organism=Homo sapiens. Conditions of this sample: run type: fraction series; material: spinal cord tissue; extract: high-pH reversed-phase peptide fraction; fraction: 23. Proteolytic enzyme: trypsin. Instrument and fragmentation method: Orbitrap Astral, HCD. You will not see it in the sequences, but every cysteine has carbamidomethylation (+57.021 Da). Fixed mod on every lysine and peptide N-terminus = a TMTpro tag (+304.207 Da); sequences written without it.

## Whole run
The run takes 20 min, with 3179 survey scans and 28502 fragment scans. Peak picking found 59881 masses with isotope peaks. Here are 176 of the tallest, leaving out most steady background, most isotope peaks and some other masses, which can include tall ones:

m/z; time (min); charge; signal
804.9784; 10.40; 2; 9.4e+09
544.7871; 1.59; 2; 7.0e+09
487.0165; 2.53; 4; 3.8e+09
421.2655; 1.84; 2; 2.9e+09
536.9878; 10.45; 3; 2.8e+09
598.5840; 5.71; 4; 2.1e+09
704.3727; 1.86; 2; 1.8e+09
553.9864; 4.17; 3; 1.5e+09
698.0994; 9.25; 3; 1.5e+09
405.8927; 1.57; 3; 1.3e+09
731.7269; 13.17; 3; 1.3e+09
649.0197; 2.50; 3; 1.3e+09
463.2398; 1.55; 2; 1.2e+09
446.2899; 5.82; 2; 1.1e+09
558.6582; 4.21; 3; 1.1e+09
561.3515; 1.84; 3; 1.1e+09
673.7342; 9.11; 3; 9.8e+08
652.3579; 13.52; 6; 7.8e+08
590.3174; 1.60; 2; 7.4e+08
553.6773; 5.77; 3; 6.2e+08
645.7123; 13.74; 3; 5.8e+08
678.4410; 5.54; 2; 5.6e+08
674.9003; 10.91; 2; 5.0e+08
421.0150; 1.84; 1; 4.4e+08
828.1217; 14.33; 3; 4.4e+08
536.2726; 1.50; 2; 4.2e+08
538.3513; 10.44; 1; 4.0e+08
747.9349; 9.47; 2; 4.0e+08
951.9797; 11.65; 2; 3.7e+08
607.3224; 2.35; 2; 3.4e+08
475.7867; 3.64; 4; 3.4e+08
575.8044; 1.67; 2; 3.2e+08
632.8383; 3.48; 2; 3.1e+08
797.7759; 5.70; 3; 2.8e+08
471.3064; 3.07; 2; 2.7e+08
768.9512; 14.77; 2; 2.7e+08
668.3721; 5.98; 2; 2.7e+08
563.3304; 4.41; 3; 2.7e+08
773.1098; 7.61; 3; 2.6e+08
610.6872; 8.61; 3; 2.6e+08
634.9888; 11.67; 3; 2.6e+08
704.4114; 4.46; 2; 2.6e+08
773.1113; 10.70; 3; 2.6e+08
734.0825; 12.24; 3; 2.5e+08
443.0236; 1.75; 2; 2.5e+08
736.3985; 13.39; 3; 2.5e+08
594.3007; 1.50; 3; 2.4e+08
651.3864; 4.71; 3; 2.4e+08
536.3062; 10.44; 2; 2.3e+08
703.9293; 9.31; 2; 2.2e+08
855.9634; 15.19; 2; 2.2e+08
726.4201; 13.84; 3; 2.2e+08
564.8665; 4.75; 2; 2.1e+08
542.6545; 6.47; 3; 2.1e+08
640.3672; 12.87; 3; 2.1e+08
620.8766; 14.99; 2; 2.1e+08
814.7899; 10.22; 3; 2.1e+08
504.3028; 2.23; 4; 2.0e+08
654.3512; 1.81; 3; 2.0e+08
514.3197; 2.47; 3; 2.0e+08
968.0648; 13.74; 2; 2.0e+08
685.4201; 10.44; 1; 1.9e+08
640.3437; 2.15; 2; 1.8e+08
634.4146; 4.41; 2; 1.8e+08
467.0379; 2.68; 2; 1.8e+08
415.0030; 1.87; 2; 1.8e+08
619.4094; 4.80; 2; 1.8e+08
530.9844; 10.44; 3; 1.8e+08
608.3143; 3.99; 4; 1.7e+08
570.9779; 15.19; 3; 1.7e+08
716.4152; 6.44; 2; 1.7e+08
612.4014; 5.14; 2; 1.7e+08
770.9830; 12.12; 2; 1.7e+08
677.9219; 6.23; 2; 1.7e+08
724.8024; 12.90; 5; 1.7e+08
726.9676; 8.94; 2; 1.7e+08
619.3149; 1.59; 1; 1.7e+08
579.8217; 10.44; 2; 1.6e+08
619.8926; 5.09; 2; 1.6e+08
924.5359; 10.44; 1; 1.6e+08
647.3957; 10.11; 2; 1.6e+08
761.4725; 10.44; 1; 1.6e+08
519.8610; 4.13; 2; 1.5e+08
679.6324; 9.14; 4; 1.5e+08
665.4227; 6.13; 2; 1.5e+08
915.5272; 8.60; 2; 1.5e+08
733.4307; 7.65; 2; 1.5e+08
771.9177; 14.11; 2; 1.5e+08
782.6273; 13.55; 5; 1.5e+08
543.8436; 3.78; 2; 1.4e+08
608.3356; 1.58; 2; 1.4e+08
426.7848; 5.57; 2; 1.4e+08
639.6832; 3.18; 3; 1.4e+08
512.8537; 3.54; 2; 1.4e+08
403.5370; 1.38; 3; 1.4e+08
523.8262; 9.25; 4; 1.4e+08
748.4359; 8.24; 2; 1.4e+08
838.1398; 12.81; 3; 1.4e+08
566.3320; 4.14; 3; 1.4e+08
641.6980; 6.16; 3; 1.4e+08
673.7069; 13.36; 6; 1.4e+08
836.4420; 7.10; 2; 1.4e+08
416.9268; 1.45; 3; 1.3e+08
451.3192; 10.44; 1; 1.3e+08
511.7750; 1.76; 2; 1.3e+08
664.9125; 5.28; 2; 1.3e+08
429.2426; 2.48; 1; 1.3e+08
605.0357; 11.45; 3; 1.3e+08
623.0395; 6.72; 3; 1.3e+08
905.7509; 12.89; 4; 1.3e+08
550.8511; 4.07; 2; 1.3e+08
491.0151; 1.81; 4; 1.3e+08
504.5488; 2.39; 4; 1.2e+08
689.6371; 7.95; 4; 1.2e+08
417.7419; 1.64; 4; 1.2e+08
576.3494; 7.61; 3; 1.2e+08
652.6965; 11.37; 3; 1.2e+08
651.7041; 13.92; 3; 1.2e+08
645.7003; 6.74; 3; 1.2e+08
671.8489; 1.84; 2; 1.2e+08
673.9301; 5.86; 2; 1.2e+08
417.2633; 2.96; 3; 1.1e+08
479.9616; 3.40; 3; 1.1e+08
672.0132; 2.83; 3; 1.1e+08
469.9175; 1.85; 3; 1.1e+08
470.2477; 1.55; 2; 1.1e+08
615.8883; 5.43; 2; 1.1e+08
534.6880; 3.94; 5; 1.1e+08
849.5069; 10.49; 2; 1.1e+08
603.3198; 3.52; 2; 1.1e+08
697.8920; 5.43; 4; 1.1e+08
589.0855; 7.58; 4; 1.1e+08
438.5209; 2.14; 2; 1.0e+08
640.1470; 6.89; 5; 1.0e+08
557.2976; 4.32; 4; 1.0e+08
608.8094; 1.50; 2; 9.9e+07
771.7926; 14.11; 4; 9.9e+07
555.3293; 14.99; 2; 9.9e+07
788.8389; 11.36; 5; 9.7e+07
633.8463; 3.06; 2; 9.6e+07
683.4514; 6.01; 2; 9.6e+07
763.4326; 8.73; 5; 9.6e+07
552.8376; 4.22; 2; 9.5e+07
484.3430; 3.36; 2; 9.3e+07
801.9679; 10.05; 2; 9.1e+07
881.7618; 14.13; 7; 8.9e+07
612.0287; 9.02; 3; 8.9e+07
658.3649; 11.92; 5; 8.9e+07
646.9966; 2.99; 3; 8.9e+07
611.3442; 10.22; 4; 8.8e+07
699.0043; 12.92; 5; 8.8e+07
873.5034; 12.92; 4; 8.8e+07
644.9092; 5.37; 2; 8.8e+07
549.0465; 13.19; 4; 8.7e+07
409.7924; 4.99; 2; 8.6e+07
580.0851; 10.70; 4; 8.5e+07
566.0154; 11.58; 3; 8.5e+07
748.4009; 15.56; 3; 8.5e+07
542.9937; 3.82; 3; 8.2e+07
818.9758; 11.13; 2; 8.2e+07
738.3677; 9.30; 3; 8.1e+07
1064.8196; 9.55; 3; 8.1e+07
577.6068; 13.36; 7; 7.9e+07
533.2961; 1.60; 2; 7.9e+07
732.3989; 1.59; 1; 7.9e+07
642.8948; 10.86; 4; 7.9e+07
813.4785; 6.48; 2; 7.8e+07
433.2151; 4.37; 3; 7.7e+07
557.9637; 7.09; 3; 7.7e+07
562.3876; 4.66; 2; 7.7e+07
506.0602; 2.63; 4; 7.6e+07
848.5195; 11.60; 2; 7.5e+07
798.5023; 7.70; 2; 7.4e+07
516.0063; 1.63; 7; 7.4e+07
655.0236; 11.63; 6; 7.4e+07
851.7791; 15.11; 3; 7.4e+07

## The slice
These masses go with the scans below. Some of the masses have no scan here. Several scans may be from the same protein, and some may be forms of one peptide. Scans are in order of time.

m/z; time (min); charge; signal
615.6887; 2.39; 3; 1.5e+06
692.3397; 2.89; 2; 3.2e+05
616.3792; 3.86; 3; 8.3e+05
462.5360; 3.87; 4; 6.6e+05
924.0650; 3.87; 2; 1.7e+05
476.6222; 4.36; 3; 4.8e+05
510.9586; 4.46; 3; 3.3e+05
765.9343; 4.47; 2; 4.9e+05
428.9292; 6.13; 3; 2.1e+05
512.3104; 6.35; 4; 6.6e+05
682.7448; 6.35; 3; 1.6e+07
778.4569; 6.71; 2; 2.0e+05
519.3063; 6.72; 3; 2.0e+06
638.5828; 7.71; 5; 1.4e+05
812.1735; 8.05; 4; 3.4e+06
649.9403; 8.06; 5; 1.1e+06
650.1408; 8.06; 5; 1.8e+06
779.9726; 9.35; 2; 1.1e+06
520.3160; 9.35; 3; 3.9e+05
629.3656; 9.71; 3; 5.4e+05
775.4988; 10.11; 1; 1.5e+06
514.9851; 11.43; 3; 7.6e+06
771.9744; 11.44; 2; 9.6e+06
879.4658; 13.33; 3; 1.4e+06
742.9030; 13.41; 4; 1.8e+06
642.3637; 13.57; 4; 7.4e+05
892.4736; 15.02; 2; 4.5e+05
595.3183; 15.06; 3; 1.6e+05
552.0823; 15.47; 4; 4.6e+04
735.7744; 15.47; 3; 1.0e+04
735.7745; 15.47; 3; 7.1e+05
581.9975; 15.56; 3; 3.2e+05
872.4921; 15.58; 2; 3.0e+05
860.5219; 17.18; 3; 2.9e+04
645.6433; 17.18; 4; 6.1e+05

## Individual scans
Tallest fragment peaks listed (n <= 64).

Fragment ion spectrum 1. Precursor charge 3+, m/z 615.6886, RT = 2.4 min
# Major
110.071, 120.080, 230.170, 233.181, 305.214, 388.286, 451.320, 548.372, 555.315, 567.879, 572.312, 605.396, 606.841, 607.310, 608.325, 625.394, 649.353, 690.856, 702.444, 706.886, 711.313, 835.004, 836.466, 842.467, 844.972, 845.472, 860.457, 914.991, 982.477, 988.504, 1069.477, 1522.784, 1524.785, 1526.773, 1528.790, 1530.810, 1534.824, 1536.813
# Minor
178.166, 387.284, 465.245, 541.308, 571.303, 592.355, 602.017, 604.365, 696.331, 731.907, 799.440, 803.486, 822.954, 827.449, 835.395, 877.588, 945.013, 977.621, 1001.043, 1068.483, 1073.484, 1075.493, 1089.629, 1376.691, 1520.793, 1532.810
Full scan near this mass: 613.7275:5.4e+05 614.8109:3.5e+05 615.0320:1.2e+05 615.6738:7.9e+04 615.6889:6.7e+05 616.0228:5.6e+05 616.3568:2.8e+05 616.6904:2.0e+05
Fragment matches:
ion	m/z
cleaved tag	305.214
y1	451.320
b1	465.245
y2	548.372
y5(2+)	567.879
b4(2+)	572.312
y3	605.396
y6(2+)	625.394
b6(2+)	649.353
y4	702.444
b3	711.313
Leading candidate: CMDKPGPK - 0.99

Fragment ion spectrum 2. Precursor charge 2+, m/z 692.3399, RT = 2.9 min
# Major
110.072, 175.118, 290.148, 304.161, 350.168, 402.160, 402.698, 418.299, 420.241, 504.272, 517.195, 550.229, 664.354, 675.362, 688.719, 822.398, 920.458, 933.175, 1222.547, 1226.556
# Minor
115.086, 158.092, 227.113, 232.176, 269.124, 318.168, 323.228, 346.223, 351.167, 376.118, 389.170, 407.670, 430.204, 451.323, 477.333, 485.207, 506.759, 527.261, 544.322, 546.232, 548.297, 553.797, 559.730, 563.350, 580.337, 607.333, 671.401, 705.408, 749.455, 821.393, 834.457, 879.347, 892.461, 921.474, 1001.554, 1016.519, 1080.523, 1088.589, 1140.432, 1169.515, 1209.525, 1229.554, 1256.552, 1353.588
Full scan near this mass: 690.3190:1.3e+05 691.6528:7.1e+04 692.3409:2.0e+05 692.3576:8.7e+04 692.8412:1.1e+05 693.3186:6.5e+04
Fragment matches:
ion	m/z
y1-NH3	158.092
y1	175.118
y2	304.161
internal-EMD	376.118
y3-NH3	402.160
b1	418.299
a2	477.333
y4	550.229
b4	705.408
b5	834.457
y7	879.347
b7	1080.523
Leading candidate: LSAEEMDER - 0.99

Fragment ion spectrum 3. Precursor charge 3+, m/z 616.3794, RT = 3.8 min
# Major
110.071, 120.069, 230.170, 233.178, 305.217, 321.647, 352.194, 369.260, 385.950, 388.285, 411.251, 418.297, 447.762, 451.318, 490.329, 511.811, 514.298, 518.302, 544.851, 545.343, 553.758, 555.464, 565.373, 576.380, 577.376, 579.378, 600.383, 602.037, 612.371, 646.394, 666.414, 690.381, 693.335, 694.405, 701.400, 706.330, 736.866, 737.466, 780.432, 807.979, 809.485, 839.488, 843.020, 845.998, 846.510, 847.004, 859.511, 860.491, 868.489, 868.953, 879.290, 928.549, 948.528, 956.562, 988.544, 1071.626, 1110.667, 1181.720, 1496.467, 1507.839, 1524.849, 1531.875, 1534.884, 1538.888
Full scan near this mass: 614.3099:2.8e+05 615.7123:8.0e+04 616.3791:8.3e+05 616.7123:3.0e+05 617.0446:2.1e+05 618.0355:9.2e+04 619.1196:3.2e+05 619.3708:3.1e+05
Fragment matches:
ion	m/z
cleaved tag	305.217
b1(2+)	369.260
y1	451.318
b3(2+)	490.329
y2	565.373
y3	666.414
y5	868.489
b4	1110.667
b5	1181.720
Leading candidate: KLEMATNK - 0.99

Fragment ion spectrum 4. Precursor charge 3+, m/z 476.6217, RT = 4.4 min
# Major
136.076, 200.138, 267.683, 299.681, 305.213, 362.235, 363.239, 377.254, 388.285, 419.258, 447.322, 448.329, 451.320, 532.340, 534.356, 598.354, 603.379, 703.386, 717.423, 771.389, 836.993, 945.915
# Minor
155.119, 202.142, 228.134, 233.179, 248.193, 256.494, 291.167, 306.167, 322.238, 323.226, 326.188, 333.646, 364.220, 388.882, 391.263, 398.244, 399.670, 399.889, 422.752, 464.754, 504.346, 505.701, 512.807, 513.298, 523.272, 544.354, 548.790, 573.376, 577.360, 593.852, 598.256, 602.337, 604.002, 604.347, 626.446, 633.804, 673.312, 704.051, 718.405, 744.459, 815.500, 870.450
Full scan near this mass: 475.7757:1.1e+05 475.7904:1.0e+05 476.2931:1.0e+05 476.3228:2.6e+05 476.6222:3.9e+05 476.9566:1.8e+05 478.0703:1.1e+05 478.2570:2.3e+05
Fragment matches:
ion	m/z
y2-CH4SO(2+)	267.683
y2-NH3(2+)	291.167
y2(2+)	299.681
cleaved tag	305.213
a1	391.263
b1	419.258
y1	451.320
a2	504.346
b2	532.340
y2-CH4SO	534.356
y2	598.354
b3	603.379
b4	717.423
Leading candidate: NIANIM(+15.99)K - 0.98

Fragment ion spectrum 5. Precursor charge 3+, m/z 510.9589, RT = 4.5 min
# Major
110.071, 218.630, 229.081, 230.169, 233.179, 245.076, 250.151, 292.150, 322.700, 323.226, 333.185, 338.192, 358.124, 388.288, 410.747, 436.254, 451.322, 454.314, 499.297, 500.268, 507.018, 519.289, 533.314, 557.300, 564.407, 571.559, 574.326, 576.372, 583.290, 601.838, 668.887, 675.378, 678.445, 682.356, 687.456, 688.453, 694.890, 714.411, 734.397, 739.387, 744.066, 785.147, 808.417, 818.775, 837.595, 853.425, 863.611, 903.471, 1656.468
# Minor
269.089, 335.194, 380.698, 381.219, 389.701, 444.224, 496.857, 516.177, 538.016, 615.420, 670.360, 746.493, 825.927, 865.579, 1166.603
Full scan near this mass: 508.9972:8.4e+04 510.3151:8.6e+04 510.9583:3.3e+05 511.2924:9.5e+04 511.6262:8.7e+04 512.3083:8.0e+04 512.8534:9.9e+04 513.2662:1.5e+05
Fragment matches:
ion	m/z
b1	436.254
y1	451.322
b2-CH4SO	519.289
y2	564.407
b2	583.290
b4-CH4SO	675.378
y3	678.445
b3	682.356
b4	739.387
b5	853.425
b6-CH4SO	903.471
Leading candidate: MM(+15.99)VGNNLK - 0.98

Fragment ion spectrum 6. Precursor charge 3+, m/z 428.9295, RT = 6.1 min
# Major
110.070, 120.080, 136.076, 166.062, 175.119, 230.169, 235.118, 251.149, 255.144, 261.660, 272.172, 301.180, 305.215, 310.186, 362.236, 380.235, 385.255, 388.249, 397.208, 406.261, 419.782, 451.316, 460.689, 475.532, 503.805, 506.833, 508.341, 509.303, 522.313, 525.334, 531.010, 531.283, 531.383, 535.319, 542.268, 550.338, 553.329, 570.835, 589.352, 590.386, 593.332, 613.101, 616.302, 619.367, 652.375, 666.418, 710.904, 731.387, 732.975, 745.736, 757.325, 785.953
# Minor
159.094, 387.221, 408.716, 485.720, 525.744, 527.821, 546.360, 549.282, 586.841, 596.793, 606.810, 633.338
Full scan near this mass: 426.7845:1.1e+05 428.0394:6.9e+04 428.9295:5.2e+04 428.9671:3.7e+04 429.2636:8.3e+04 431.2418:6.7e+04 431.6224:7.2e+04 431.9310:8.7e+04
Fragment matches:
ion	m/z
imm. H	110.070
imm. F	120.080
y1	175.119
internal-PH	235.118
internal-HL	251.149
y2-NH3	255.144
y4(2+)	261.660
y2	272.172
cleaved tag	305.215
y5(2+)	310.186
y3	385.255
b1	406.261
y4	522.313
a2	525.334
b2-H2O	535.319
b2	553.329
y5	619.367
b3	666.418
Leading candidate: TFLPHLPR - 0.99

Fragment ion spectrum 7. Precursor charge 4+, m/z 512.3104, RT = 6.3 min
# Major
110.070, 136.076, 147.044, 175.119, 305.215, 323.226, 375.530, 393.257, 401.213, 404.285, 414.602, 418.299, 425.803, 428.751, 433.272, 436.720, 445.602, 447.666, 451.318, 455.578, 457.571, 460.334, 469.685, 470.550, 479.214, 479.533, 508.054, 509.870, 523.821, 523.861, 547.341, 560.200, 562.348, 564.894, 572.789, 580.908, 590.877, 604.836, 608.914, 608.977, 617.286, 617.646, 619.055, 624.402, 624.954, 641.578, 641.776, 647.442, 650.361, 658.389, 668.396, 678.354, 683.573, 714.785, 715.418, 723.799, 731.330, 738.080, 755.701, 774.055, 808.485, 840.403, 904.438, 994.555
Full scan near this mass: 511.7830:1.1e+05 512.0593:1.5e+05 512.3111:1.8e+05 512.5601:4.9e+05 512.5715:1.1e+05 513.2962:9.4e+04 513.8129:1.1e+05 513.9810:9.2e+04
Fragment matches:
ion	m/z
y1	175.119
cleaved tag	305.215
y3	401.213
b1	418.299
b2(2+)	425.803
parent-NH3(4+)	508.054
b4(2+)	523.861
b6(2+)	608.914
y5	617.286
y6	731.330
Leading candidate: LKPVIGVNTDPER - 0.99

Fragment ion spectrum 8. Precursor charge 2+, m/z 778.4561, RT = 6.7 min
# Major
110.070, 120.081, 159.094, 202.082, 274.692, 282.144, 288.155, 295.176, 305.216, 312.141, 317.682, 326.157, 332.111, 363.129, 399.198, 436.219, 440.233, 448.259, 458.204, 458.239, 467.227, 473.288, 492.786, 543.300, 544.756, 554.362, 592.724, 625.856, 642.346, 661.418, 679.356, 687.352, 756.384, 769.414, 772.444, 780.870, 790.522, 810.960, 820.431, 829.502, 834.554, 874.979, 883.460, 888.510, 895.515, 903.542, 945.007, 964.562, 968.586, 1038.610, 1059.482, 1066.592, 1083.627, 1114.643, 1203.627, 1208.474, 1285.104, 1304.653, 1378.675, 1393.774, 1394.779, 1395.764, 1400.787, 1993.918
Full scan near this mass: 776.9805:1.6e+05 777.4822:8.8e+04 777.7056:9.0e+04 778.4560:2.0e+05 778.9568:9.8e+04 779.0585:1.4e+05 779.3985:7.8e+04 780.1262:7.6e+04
Fragment matches:
ion	m/z
imm. H	110.070
cleaved tag	305.216
b6-H2O(2+)	448.259
y4	473.288
b7(2+)	492.786
b10-H2O(2+)	625.856
b4	687.352
b6-H2O	895.515
b8	1083.627
y11	1114.643
Leading candidate: HMGGILAVANIR - 0.90

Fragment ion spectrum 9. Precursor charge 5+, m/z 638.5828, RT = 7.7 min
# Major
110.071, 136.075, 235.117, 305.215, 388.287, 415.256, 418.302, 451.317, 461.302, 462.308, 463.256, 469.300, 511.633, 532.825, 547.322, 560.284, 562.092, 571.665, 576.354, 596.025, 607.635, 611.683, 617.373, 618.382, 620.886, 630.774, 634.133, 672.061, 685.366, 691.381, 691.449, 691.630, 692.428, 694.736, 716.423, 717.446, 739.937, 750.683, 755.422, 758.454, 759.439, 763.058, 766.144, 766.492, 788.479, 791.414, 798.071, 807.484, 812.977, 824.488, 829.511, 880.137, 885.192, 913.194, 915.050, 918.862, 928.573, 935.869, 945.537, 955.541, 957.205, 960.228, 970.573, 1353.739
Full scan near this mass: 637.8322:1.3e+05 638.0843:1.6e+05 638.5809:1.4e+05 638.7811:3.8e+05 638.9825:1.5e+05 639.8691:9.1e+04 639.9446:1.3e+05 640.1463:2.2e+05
Fragment matches:
ion	m/z
imm. H	110.071
imm. Y	136.075
cleaved tag	305.215
b1	418.302
y1	451.317
b10(3+)	571.665
b3	618.382
b4	717.446
b8(2+)	739.937
internal-KPHV	766.492
b5	788.479
y8(2+)	807.484
y5	945.537
Leading candidate: LEAVAEEKPHVKPYFSK - 0.99

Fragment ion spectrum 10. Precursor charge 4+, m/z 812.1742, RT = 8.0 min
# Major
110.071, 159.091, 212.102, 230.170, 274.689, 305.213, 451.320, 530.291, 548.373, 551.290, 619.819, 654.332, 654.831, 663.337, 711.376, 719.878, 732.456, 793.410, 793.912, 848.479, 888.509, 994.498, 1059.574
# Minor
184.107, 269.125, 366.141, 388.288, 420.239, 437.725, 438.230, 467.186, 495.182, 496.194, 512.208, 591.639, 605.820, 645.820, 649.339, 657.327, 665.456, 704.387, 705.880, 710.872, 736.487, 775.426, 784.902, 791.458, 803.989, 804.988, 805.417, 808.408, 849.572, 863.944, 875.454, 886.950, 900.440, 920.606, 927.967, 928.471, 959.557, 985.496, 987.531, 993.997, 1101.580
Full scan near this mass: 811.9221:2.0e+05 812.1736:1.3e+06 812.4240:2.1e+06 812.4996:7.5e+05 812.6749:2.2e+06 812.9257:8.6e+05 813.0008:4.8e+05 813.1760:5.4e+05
Fragment matches:
ion	m/z
imm. H	110.071
imm. W	159.091
internal-PN-CO	184.107
internal-PN	212.102
internal-PNG	269.125
y2(2+)	274.689
cleaved tag	305.213
b6(2+)	437.725
y1	451.320
internal-PNGGGE	512.208
y8(2+)	530.291
y2	548.373
b8(2+)	551.290
b9(2+)	619.819
b10-H2O(2+)	654.332
b10-H2O(2+) iso1	654.831
b10(2+)	663.337
b11-H2O(2+)	710.872
b11(2+)	719.878
b12-NH3(2+)	784.902
y5	791.458
b12(2+)	793.410
b12(2+) iso1	793.912
y6	848.479
b14-H2O(2+)	927.967
b14-NH3(2+)	928.471
b7	987.531
b15(2+)	993.997
y8	1059.574
b8	1101.580
Leading candidate: FNGGGHINHSIFWTNLSPNGGGEPK - 0.99

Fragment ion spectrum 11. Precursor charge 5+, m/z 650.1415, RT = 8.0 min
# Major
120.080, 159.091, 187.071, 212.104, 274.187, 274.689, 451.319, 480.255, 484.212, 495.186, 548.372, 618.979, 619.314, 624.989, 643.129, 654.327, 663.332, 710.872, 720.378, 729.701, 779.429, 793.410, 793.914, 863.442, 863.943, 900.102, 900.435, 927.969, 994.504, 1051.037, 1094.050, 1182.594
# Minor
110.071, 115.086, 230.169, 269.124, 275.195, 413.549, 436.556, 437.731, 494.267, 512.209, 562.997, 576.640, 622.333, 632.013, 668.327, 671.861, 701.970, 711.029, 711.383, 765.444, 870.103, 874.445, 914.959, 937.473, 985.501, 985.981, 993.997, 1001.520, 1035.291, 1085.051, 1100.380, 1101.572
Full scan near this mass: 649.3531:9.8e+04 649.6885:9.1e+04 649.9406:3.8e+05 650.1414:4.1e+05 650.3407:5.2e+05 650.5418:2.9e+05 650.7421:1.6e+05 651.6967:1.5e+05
Fragment matches:
ion	m/z
imm. H	110.071
imm. F	120.080
imm. W	159.091
internal-GE	187.071
internal-PN	212.104
internal-PNG	269.124
y2(2+)	274.689
b9(3+)	413.549
b6(2+)	437.731
y1	451.319
b11(3+)	480.255
b7(2+)	494.267
internal-PNGGGE	512.209
y2	548.372
b14(3+)	624.989
b10-H2O(2+)	654.327
b10(2+)	663.332
b11-H2O(2+)	710.872
b17(3+)	729.701
b12(2+)	793.410
b12(2+) iso1	793.914
b6	874.445
b23(3+)	900.102
b23(3+) iso1	900.435
b14-H2O(2+)	927.969
b15(2+)	993.997
b15(2+) iso1	994.504
b17-H2O(2+)	1085.051
b17(2+)	1094.050
b8	1101.572
Leading candidate: FNGGGHINHSIFWTNLSPNGGGEPK selected as M+1 - 0.98

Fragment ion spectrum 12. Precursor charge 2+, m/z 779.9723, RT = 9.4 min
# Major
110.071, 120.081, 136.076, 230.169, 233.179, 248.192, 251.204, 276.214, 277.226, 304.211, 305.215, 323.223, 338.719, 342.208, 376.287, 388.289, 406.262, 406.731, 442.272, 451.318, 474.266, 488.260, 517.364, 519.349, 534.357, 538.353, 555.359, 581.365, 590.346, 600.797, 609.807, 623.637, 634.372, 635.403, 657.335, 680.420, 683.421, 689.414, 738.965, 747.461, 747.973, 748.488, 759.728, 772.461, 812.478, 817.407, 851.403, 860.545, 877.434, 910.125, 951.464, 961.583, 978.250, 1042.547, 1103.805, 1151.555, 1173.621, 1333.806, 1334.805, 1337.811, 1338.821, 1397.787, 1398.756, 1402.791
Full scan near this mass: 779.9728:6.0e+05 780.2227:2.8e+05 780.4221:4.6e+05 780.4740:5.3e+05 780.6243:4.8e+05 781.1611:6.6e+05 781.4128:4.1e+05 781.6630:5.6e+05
Fragment matches:
ion	m/z
cleaved tag	305.215
b1	406.262
y1	451.318
b2	519.349
y2-CH4SO	534.357
b3	634.372
y3-CH4SO	635.403
b4	747.461
parent-CH4SO(2+)	747.973
y4-CH4SO	748.488
y4	812.478
b5	860.545
b6	961.583
Leading candidate: TLDLLTM(+15.99)K - 0.99

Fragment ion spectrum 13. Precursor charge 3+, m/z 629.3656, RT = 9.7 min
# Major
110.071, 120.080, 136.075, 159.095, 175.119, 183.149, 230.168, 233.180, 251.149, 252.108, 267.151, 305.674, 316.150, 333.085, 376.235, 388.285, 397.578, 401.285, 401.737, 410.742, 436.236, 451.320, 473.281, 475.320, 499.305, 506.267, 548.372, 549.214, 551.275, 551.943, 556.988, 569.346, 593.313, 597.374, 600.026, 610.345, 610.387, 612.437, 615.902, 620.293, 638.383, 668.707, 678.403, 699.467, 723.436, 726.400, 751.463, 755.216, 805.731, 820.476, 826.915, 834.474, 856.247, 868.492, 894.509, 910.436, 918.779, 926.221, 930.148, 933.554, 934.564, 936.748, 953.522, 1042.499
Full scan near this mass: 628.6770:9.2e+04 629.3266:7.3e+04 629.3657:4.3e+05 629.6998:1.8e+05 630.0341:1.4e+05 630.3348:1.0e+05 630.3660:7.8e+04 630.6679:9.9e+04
Fragment matches:
ion	m/z
imm. H	110.071
imm. Y	136.075
y1	175.119
internal-IH	251.149
internal-HN	252.108
y5(2+)	305.674
internal-LSD	316.150
y7(2+)	410.742
y4	473.281
b2	475.320
y5-NH3	593.313
y5	610.345
a3	610.387
b3	638.383
b4	751.463
y7	820.476
y8	933.554
b6	953.522
Leading candidate: GLYLSDIPIHNALR - 0.99

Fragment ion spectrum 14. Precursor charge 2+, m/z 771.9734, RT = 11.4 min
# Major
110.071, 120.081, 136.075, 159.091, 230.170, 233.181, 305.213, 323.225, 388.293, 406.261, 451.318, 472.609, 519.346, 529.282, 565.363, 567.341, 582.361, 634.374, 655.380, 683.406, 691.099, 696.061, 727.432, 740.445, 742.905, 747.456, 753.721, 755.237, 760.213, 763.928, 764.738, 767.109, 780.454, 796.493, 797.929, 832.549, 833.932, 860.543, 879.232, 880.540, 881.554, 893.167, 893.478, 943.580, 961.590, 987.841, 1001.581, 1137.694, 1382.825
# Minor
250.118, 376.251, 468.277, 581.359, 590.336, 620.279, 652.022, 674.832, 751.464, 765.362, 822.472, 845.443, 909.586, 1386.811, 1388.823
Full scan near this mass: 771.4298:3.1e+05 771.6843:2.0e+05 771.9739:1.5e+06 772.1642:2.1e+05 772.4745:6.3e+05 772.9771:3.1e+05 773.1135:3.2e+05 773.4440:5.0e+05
Compared with scan 12, this peptide measures about 16.00 Da lighter. Recurring here: scan 12's b1, b2, b3, b4, b5, b6 and y1. Moved by the same mass: that scan's y4 to 796.493.
Fragment matches:
ion	m/z
cleaved tag	305.213
b1	406.261
y1	451.318
b2	519.346
y2	582.361
b3	634.374
y3	683.406
b4	747.456
y4	796.493
a5	832.549
b5	860.543
y5	909.586
b6-H2O	943.580
b6	961.590
y7	1137.694
Leading candidate: TLDLLTMK - 0.99

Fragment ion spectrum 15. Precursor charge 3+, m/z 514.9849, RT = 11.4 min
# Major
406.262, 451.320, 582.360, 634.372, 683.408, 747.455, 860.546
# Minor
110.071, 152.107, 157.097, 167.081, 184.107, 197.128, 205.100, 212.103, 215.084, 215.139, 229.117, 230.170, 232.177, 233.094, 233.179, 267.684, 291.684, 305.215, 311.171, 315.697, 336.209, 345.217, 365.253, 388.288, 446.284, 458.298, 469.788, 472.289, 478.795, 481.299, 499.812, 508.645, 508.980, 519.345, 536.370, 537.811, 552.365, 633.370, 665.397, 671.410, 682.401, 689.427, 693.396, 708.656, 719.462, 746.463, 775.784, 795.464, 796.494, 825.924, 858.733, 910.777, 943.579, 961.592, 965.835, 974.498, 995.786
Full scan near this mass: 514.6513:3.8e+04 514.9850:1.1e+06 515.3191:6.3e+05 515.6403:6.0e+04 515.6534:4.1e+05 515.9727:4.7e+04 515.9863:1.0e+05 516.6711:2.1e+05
The same neutral mass as scan 14, at another charge and at about the same time. The peaks in common include scan 14's b3, b4, b5, b6, y1, y2, y3 and y4.
Fragment matches:
ion	m/z
internal-LT-H2O	197.128
internal-TM-CO	205.100
internal-TM-H2O	215.084
internal-LT	215.139
internal-LD	229.117
internal-TM	233.094
y2(2+)	291.684
cleaved tag	305.215
b1	406.262
y5-H2O(2+)	446.284
y1	451.320
parent-H2O(3+)	508.980
b2	519.345
y2	582.360
b3	634.372
y3-H2O	665.397
y3	683.408
a4	719.462
b4	747.455
y4	796.494
b5	860.546
b6-H2O	943.579
b6	961.592
Leading candidate: TLDLLTMK - 0.99

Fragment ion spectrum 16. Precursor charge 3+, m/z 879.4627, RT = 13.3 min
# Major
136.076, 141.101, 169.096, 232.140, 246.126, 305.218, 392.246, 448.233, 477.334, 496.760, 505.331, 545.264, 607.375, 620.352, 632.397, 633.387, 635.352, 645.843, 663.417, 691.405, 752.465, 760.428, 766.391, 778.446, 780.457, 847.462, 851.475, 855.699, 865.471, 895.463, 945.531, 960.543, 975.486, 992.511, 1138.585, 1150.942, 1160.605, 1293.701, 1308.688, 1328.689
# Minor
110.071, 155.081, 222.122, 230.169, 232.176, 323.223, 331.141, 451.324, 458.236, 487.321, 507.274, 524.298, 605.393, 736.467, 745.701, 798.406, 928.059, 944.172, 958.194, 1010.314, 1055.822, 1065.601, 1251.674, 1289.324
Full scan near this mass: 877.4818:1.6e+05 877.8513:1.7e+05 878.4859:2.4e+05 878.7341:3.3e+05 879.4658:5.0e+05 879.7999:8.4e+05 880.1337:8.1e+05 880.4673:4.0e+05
Fragment matches:
ion	m/z
internal-PA-CO	141.101
internal-GP	155.081
internal-PA	169.096
y2	232.140
internal-CLG	331.141
b1	392.246
y9(2+)	448.233
y4	458.236
a2	477.334
b2-H2O	487.321
y10(2+)	496.760
b2	505.331
y5	545.264
a3	663.417
b3	691.405
b4-H2O	760.428
b4	778.446
y8	798.406
b5-H2O	847.462
b5	865.471
y9	895.463
b6-H2O	960.543
y10-NH3	975.486
y10	992.511
b7	1138.585
y12	1160.605
b8	1251.674
b9	1308.688
y14	1328.689
Leading candidate: SLWSSLCLGPAPAPPGPVSPEGR - 0.99

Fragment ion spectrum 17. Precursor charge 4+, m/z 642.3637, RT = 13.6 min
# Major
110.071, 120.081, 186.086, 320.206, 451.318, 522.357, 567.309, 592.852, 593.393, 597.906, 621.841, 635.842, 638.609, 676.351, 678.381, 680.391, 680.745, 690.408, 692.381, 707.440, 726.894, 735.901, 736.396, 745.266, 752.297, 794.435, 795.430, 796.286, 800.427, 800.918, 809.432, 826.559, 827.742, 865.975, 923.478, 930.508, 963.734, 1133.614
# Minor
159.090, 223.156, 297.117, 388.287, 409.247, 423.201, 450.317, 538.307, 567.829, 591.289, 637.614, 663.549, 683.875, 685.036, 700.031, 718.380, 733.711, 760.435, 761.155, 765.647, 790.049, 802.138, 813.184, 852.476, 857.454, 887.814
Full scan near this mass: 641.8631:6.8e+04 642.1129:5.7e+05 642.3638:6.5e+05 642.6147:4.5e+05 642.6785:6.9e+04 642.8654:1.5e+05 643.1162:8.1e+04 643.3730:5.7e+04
Fragment matches:
ion	m/z
imm. H	110.071
imm. F	120.081
internal-NA	186.086
y1	451.318
y2	522.357
b2	567.309
y3	593.393
b8(2+)	635.842
parent-H2O(4+)	637.614
b3	680.391
b9-NH3(2+)	683.875
y4-NH3	690.408
b9(2+)	692.381
y4	707.440
b10-H2O(2+)	726.894
b10(2+)	735.901
b10(2+) iso1	736.396
b4	794.435
b11-H2O(2+)	800.427
b11-NH3(2+)	800.918
b11(2+)	809.432
b12-NH3(2+)	857.454
b12(2+)	865.975
b5	923.478
b7	1133.614
Leading candidate: FDLNEPLHLSFLQNAAK selected as M+1 - 0.99

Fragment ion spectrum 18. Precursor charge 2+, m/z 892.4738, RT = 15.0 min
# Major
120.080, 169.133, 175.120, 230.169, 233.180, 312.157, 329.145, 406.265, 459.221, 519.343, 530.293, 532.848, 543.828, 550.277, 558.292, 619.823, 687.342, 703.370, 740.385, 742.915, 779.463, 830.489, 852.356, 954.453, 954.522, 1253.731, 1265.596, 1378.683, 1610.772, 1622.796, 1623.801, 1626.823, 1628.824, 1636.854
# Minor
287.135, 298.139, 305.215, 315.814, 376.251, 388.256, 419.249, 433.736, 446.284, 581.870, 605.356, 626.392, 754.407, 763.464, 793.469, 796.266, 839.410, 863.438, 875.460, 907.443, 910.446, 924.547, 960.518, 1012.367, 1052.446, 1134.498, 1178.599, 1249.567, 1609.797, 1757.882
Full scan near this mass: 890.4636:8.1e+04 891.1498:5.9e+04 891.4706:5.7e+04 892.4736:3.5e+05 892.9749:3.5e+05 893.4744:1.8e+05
Fragment matches:
ion	m/z
imm. F	120.080
y1	175.120
cleaved tag	305.215
internal-PVD	312.157
b1	406.265
y3	419.249
internal-PVDF	459.221
b2	519.343
internal-PVDFV	558.292
b5	830.489
y7	954.453
y8-NH3	1052.446
y10	1265.596
y11	1378.683
Leading candidate: TLPVDFVECLMR - 0.90

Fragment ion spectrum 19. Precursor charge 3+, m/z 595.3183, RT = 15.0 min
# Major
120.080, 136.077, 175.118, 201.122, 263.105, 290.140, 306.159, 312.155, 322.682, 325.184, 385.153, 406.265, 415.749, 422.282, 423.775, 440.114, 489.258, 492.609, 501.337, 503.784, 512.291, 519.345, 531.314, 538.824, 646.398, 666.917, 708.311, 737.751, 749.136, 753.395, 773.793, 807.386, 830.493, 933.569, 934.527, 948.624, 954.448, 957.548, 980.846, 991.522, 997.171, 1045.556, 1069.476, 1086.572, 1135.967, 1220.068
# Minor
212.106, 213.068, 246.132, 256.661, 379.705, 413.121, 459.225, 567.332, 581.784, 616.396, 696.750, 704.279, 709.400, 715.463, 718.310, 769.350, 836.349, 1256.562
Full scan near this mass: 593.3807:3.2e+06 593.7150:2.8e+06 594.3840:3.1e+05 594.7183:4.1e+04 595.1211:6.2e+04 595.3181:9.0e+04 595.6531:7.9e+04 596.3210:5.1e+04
The same neutral mass as scan 18, at another charge and at about the same time. Shared peaks include that scan's b1, b2, b5, y1 and y7.
Fragment matches:
ion	m/z
imm. F	120.080
y1	175.118
y4(2+)	290.140
y2	306.159
internal-PVD	312.155
b1	406.265
internal-PVDF	459.225
b2-H2O	501.337
b2	519.345
b3	616.396
y5	708.311
b4	715.463
y6	807.386
b5	830.493
y7	954.448
y8	1069.476
Leading candidate: TLPVDFVECLMR - 0.99

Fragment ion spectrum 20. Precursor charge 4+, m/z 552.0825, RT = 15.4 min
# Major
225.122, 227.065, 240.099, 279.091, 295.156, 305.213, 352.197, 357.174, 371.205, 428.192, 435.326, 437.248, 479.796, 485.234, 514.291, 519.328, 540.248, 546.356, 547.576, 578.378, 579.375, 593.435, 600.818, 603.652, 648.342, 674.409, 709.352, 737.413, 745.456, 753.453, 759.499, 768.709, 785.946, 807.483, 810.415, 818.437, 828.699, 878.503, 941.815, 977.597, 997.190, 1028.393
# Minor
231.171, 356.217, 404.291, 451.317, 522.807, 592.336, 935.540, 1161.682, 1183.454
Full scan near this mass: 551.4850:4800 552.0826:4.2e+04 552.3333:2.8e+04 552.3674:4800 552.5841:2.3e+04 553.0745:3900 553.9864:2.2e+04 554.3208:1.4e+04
Fragment matches:
ion	m/z
cleaved tag	305.213
y1	451.317
b2	546.356
parent-H2O(4+)	547.576
y2	579.375
b3	674.409
y4	807.483
y5	935.540
Leading candidate: IQQLQEILQDLQK - 0.90

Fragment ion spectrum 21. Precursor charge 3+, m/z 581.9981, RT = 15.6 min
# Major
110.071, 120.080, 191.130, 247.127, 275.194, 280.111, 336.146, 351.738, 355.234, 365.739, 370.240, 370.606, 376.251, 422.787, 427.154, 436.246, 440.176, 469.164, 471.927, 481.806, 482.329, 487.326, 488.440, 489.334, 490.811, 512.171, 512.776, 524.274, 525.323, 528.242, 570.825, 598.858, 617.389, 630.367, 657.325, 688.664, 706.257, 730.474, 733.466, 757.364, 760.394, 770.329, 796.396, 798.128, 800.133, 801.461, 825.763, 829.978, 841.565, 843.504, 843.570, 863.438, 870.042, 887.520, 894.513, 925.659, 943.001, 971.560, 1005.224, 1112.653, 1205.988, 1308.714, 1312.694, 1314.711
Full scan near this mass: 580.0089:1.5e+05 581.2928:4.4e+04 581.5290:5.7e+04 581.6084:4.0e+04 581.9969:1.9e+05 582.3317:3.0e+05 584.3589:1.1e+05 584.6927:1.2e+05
Fragment matches:
ion	m/z
imm. H	110.071
imm. F	120.080
y2	247.127
internal-LQL	355.234
b1	376.251
b6-H2O(2+)	481.806
b2	489.334
b6(2+)	490.811
b7(2+)	570.825
b3	617.389
b4	730.474
Leading candidate: ALQLLHCFPLDI - 0.99

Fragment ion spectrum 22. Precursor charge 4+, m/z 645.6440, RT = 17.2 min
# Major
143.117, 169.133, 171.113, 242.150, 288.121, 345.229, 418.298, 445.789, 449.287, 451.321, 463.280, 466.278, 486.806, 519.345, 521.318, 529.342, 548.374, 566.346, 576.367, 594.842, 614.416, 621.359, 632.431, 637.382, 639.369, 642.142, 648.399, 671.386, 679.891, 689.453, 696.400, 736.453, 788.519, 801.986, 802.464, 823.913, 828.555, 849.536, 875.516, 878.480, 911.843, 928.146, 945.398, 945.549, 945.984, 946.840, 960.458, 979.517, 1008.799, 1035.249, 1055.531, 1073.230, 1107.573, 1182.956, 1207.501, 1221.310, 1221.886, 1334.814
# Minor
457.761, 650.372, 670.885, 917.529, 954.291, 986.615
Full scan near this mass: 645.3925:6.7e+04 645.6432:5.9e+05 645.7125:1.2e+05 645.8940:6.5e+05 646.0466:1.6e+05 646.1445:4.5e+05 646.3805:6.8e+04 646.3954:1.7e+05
Fragment matches:
ion	m/z
internal-SEA	288.121
y1	451.321
b2	463.280
a3	548.374
y2	566.346
b3	576.367
y3	637.382
b4	689.453
y4	736.453
b5	788.519
y5	849.536
Leading candidate: TGIIVTTSEAVLLQLVADK - 0.99

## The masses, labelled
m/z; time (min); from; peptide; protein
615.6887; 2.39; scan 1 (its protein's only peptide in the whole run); CMDKPGPK; TIMM8A (rests on one peptide)
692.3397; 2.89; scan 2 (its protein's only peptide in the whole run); LSAEEMDER; IQGAP2 (rests on one peptide)
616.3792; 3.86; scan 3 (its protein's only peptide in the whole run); KLEMATNK; SWAP70 (rests on one peptide)
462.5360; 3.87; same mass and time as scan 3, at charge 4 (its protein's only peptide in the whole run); KLEMATNK; SWAP70 (rests on one peptide)
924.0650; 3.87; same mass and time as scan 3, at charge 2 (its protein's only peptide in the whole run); KLEMATNK; SWAP70 (rests on one peptide)
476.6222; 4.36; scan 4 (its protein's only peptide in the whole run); NIANIM(+15.99)K; ERI3 (rests on one peptide)
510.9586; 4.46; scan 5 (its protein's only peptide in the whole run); MM(+15.99)VGNNLK; PPP3R1 (rests on one peptide)
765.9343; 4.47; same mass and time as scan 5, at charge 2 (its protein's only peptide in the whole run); MM(+15.99)VGNNLK; PPP3R1 (rests on one peptide)
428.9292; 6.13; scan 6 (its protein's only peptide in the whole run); TFLPHLPR; RNF213 (rests on one peptide)
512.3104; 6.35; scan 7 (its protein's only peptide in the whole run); LKPVIGVNTDPER; NADK2 (rests on one peptide)
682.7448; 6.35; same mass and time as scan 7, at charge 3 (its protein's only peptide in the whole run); LKPVIGVNTDPER; NADK2 (rests on one peptide)
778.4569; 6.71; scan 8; HMGGILAVANIR; PREP
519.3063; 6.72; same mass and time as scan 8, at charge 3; HMGGILAVANIR; PREP
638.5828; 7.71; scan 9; LEAVAEEKPHVKPYFSK; MYLK
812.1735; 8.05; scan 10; FNGGGHINHSIFWTNLSPNGGGEPK; SOD2
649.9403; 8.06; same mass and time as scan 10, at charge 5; FNGGGHINHSIFWTNLSPNGGGEPK; SOD2
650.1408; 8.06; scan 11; FNGGGHINHSIFWTNLSPNGGGEPK selected as M+1; SOD2
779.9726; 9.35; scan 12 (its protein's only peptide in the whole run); TLDLLTM(+15.99)K; SEPTIN10 (rests on one peptide)
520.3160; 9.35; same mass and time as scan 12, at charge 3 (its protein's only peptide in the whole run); TLDLLTM(+15.99)K; SEPTIN10 (rests on one peptide)
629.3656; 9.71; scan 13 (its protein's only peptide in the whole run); GLYLSDIPIHNALR; GUCY1A1 (rests on one peptide)
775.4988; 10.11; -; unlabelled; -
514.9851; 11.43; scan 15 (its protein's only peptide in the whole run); TLDLLTMK; SEPTIN10 (rests on one peptide)
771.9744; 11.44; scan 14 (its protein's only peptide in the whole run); TLDLLTMK; SEPTIN10 (rests on one peptide)
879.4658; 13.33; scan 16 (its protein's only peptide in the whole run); SLWSSLCLGPAPAPPGPVSPEGR; ADPGK (rests on one peptide)
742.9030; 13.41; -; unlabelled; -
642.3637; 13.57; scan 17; FDLNEPLHLSFLQNAAK selected as M+1; UBA6
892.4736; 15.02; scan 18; TLPVDFVECLMR; FMNL2 (or a close relative)
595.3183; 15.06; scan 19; TLPVDFVECLMR; FMNL2 (or a close relative)
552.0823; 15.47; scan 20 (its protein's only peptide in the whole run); IQQLQEILQDLQK; RAI14 (rests on one peptide)
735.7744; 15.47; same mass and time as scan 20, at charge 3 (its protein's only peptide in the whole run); IQQLQEILQDLQK; RAI14 (rests on one peptide)
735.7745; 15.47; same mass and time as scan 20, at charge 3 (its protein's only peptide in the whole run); IQQLQEILQDLQK; RAI14 (rests on one peptide)
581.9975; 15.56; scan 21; ALQLLHCFPLDI; UBA6
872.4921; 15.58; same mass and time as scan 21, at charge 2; ALQLLHCFPLDI; UBA6
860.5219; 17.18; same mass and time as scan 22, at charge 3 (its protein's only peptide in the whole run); TGIIVTTSEAVLLQLVADK; ISOC1 (rests on one peptide)
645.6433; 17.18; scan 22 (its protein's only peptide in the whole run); TGIIVTTSEAVLLQLVADK; ISOC1 (rests on one peptide)

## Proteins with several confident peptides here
- Scans 17 and 21: 2 peptides of Ubiquitin-like modifier-activating enzyme 6 (UBA6, A0AVT1). These scans cover residues 715-726 and 747-763 of its 1052 residues.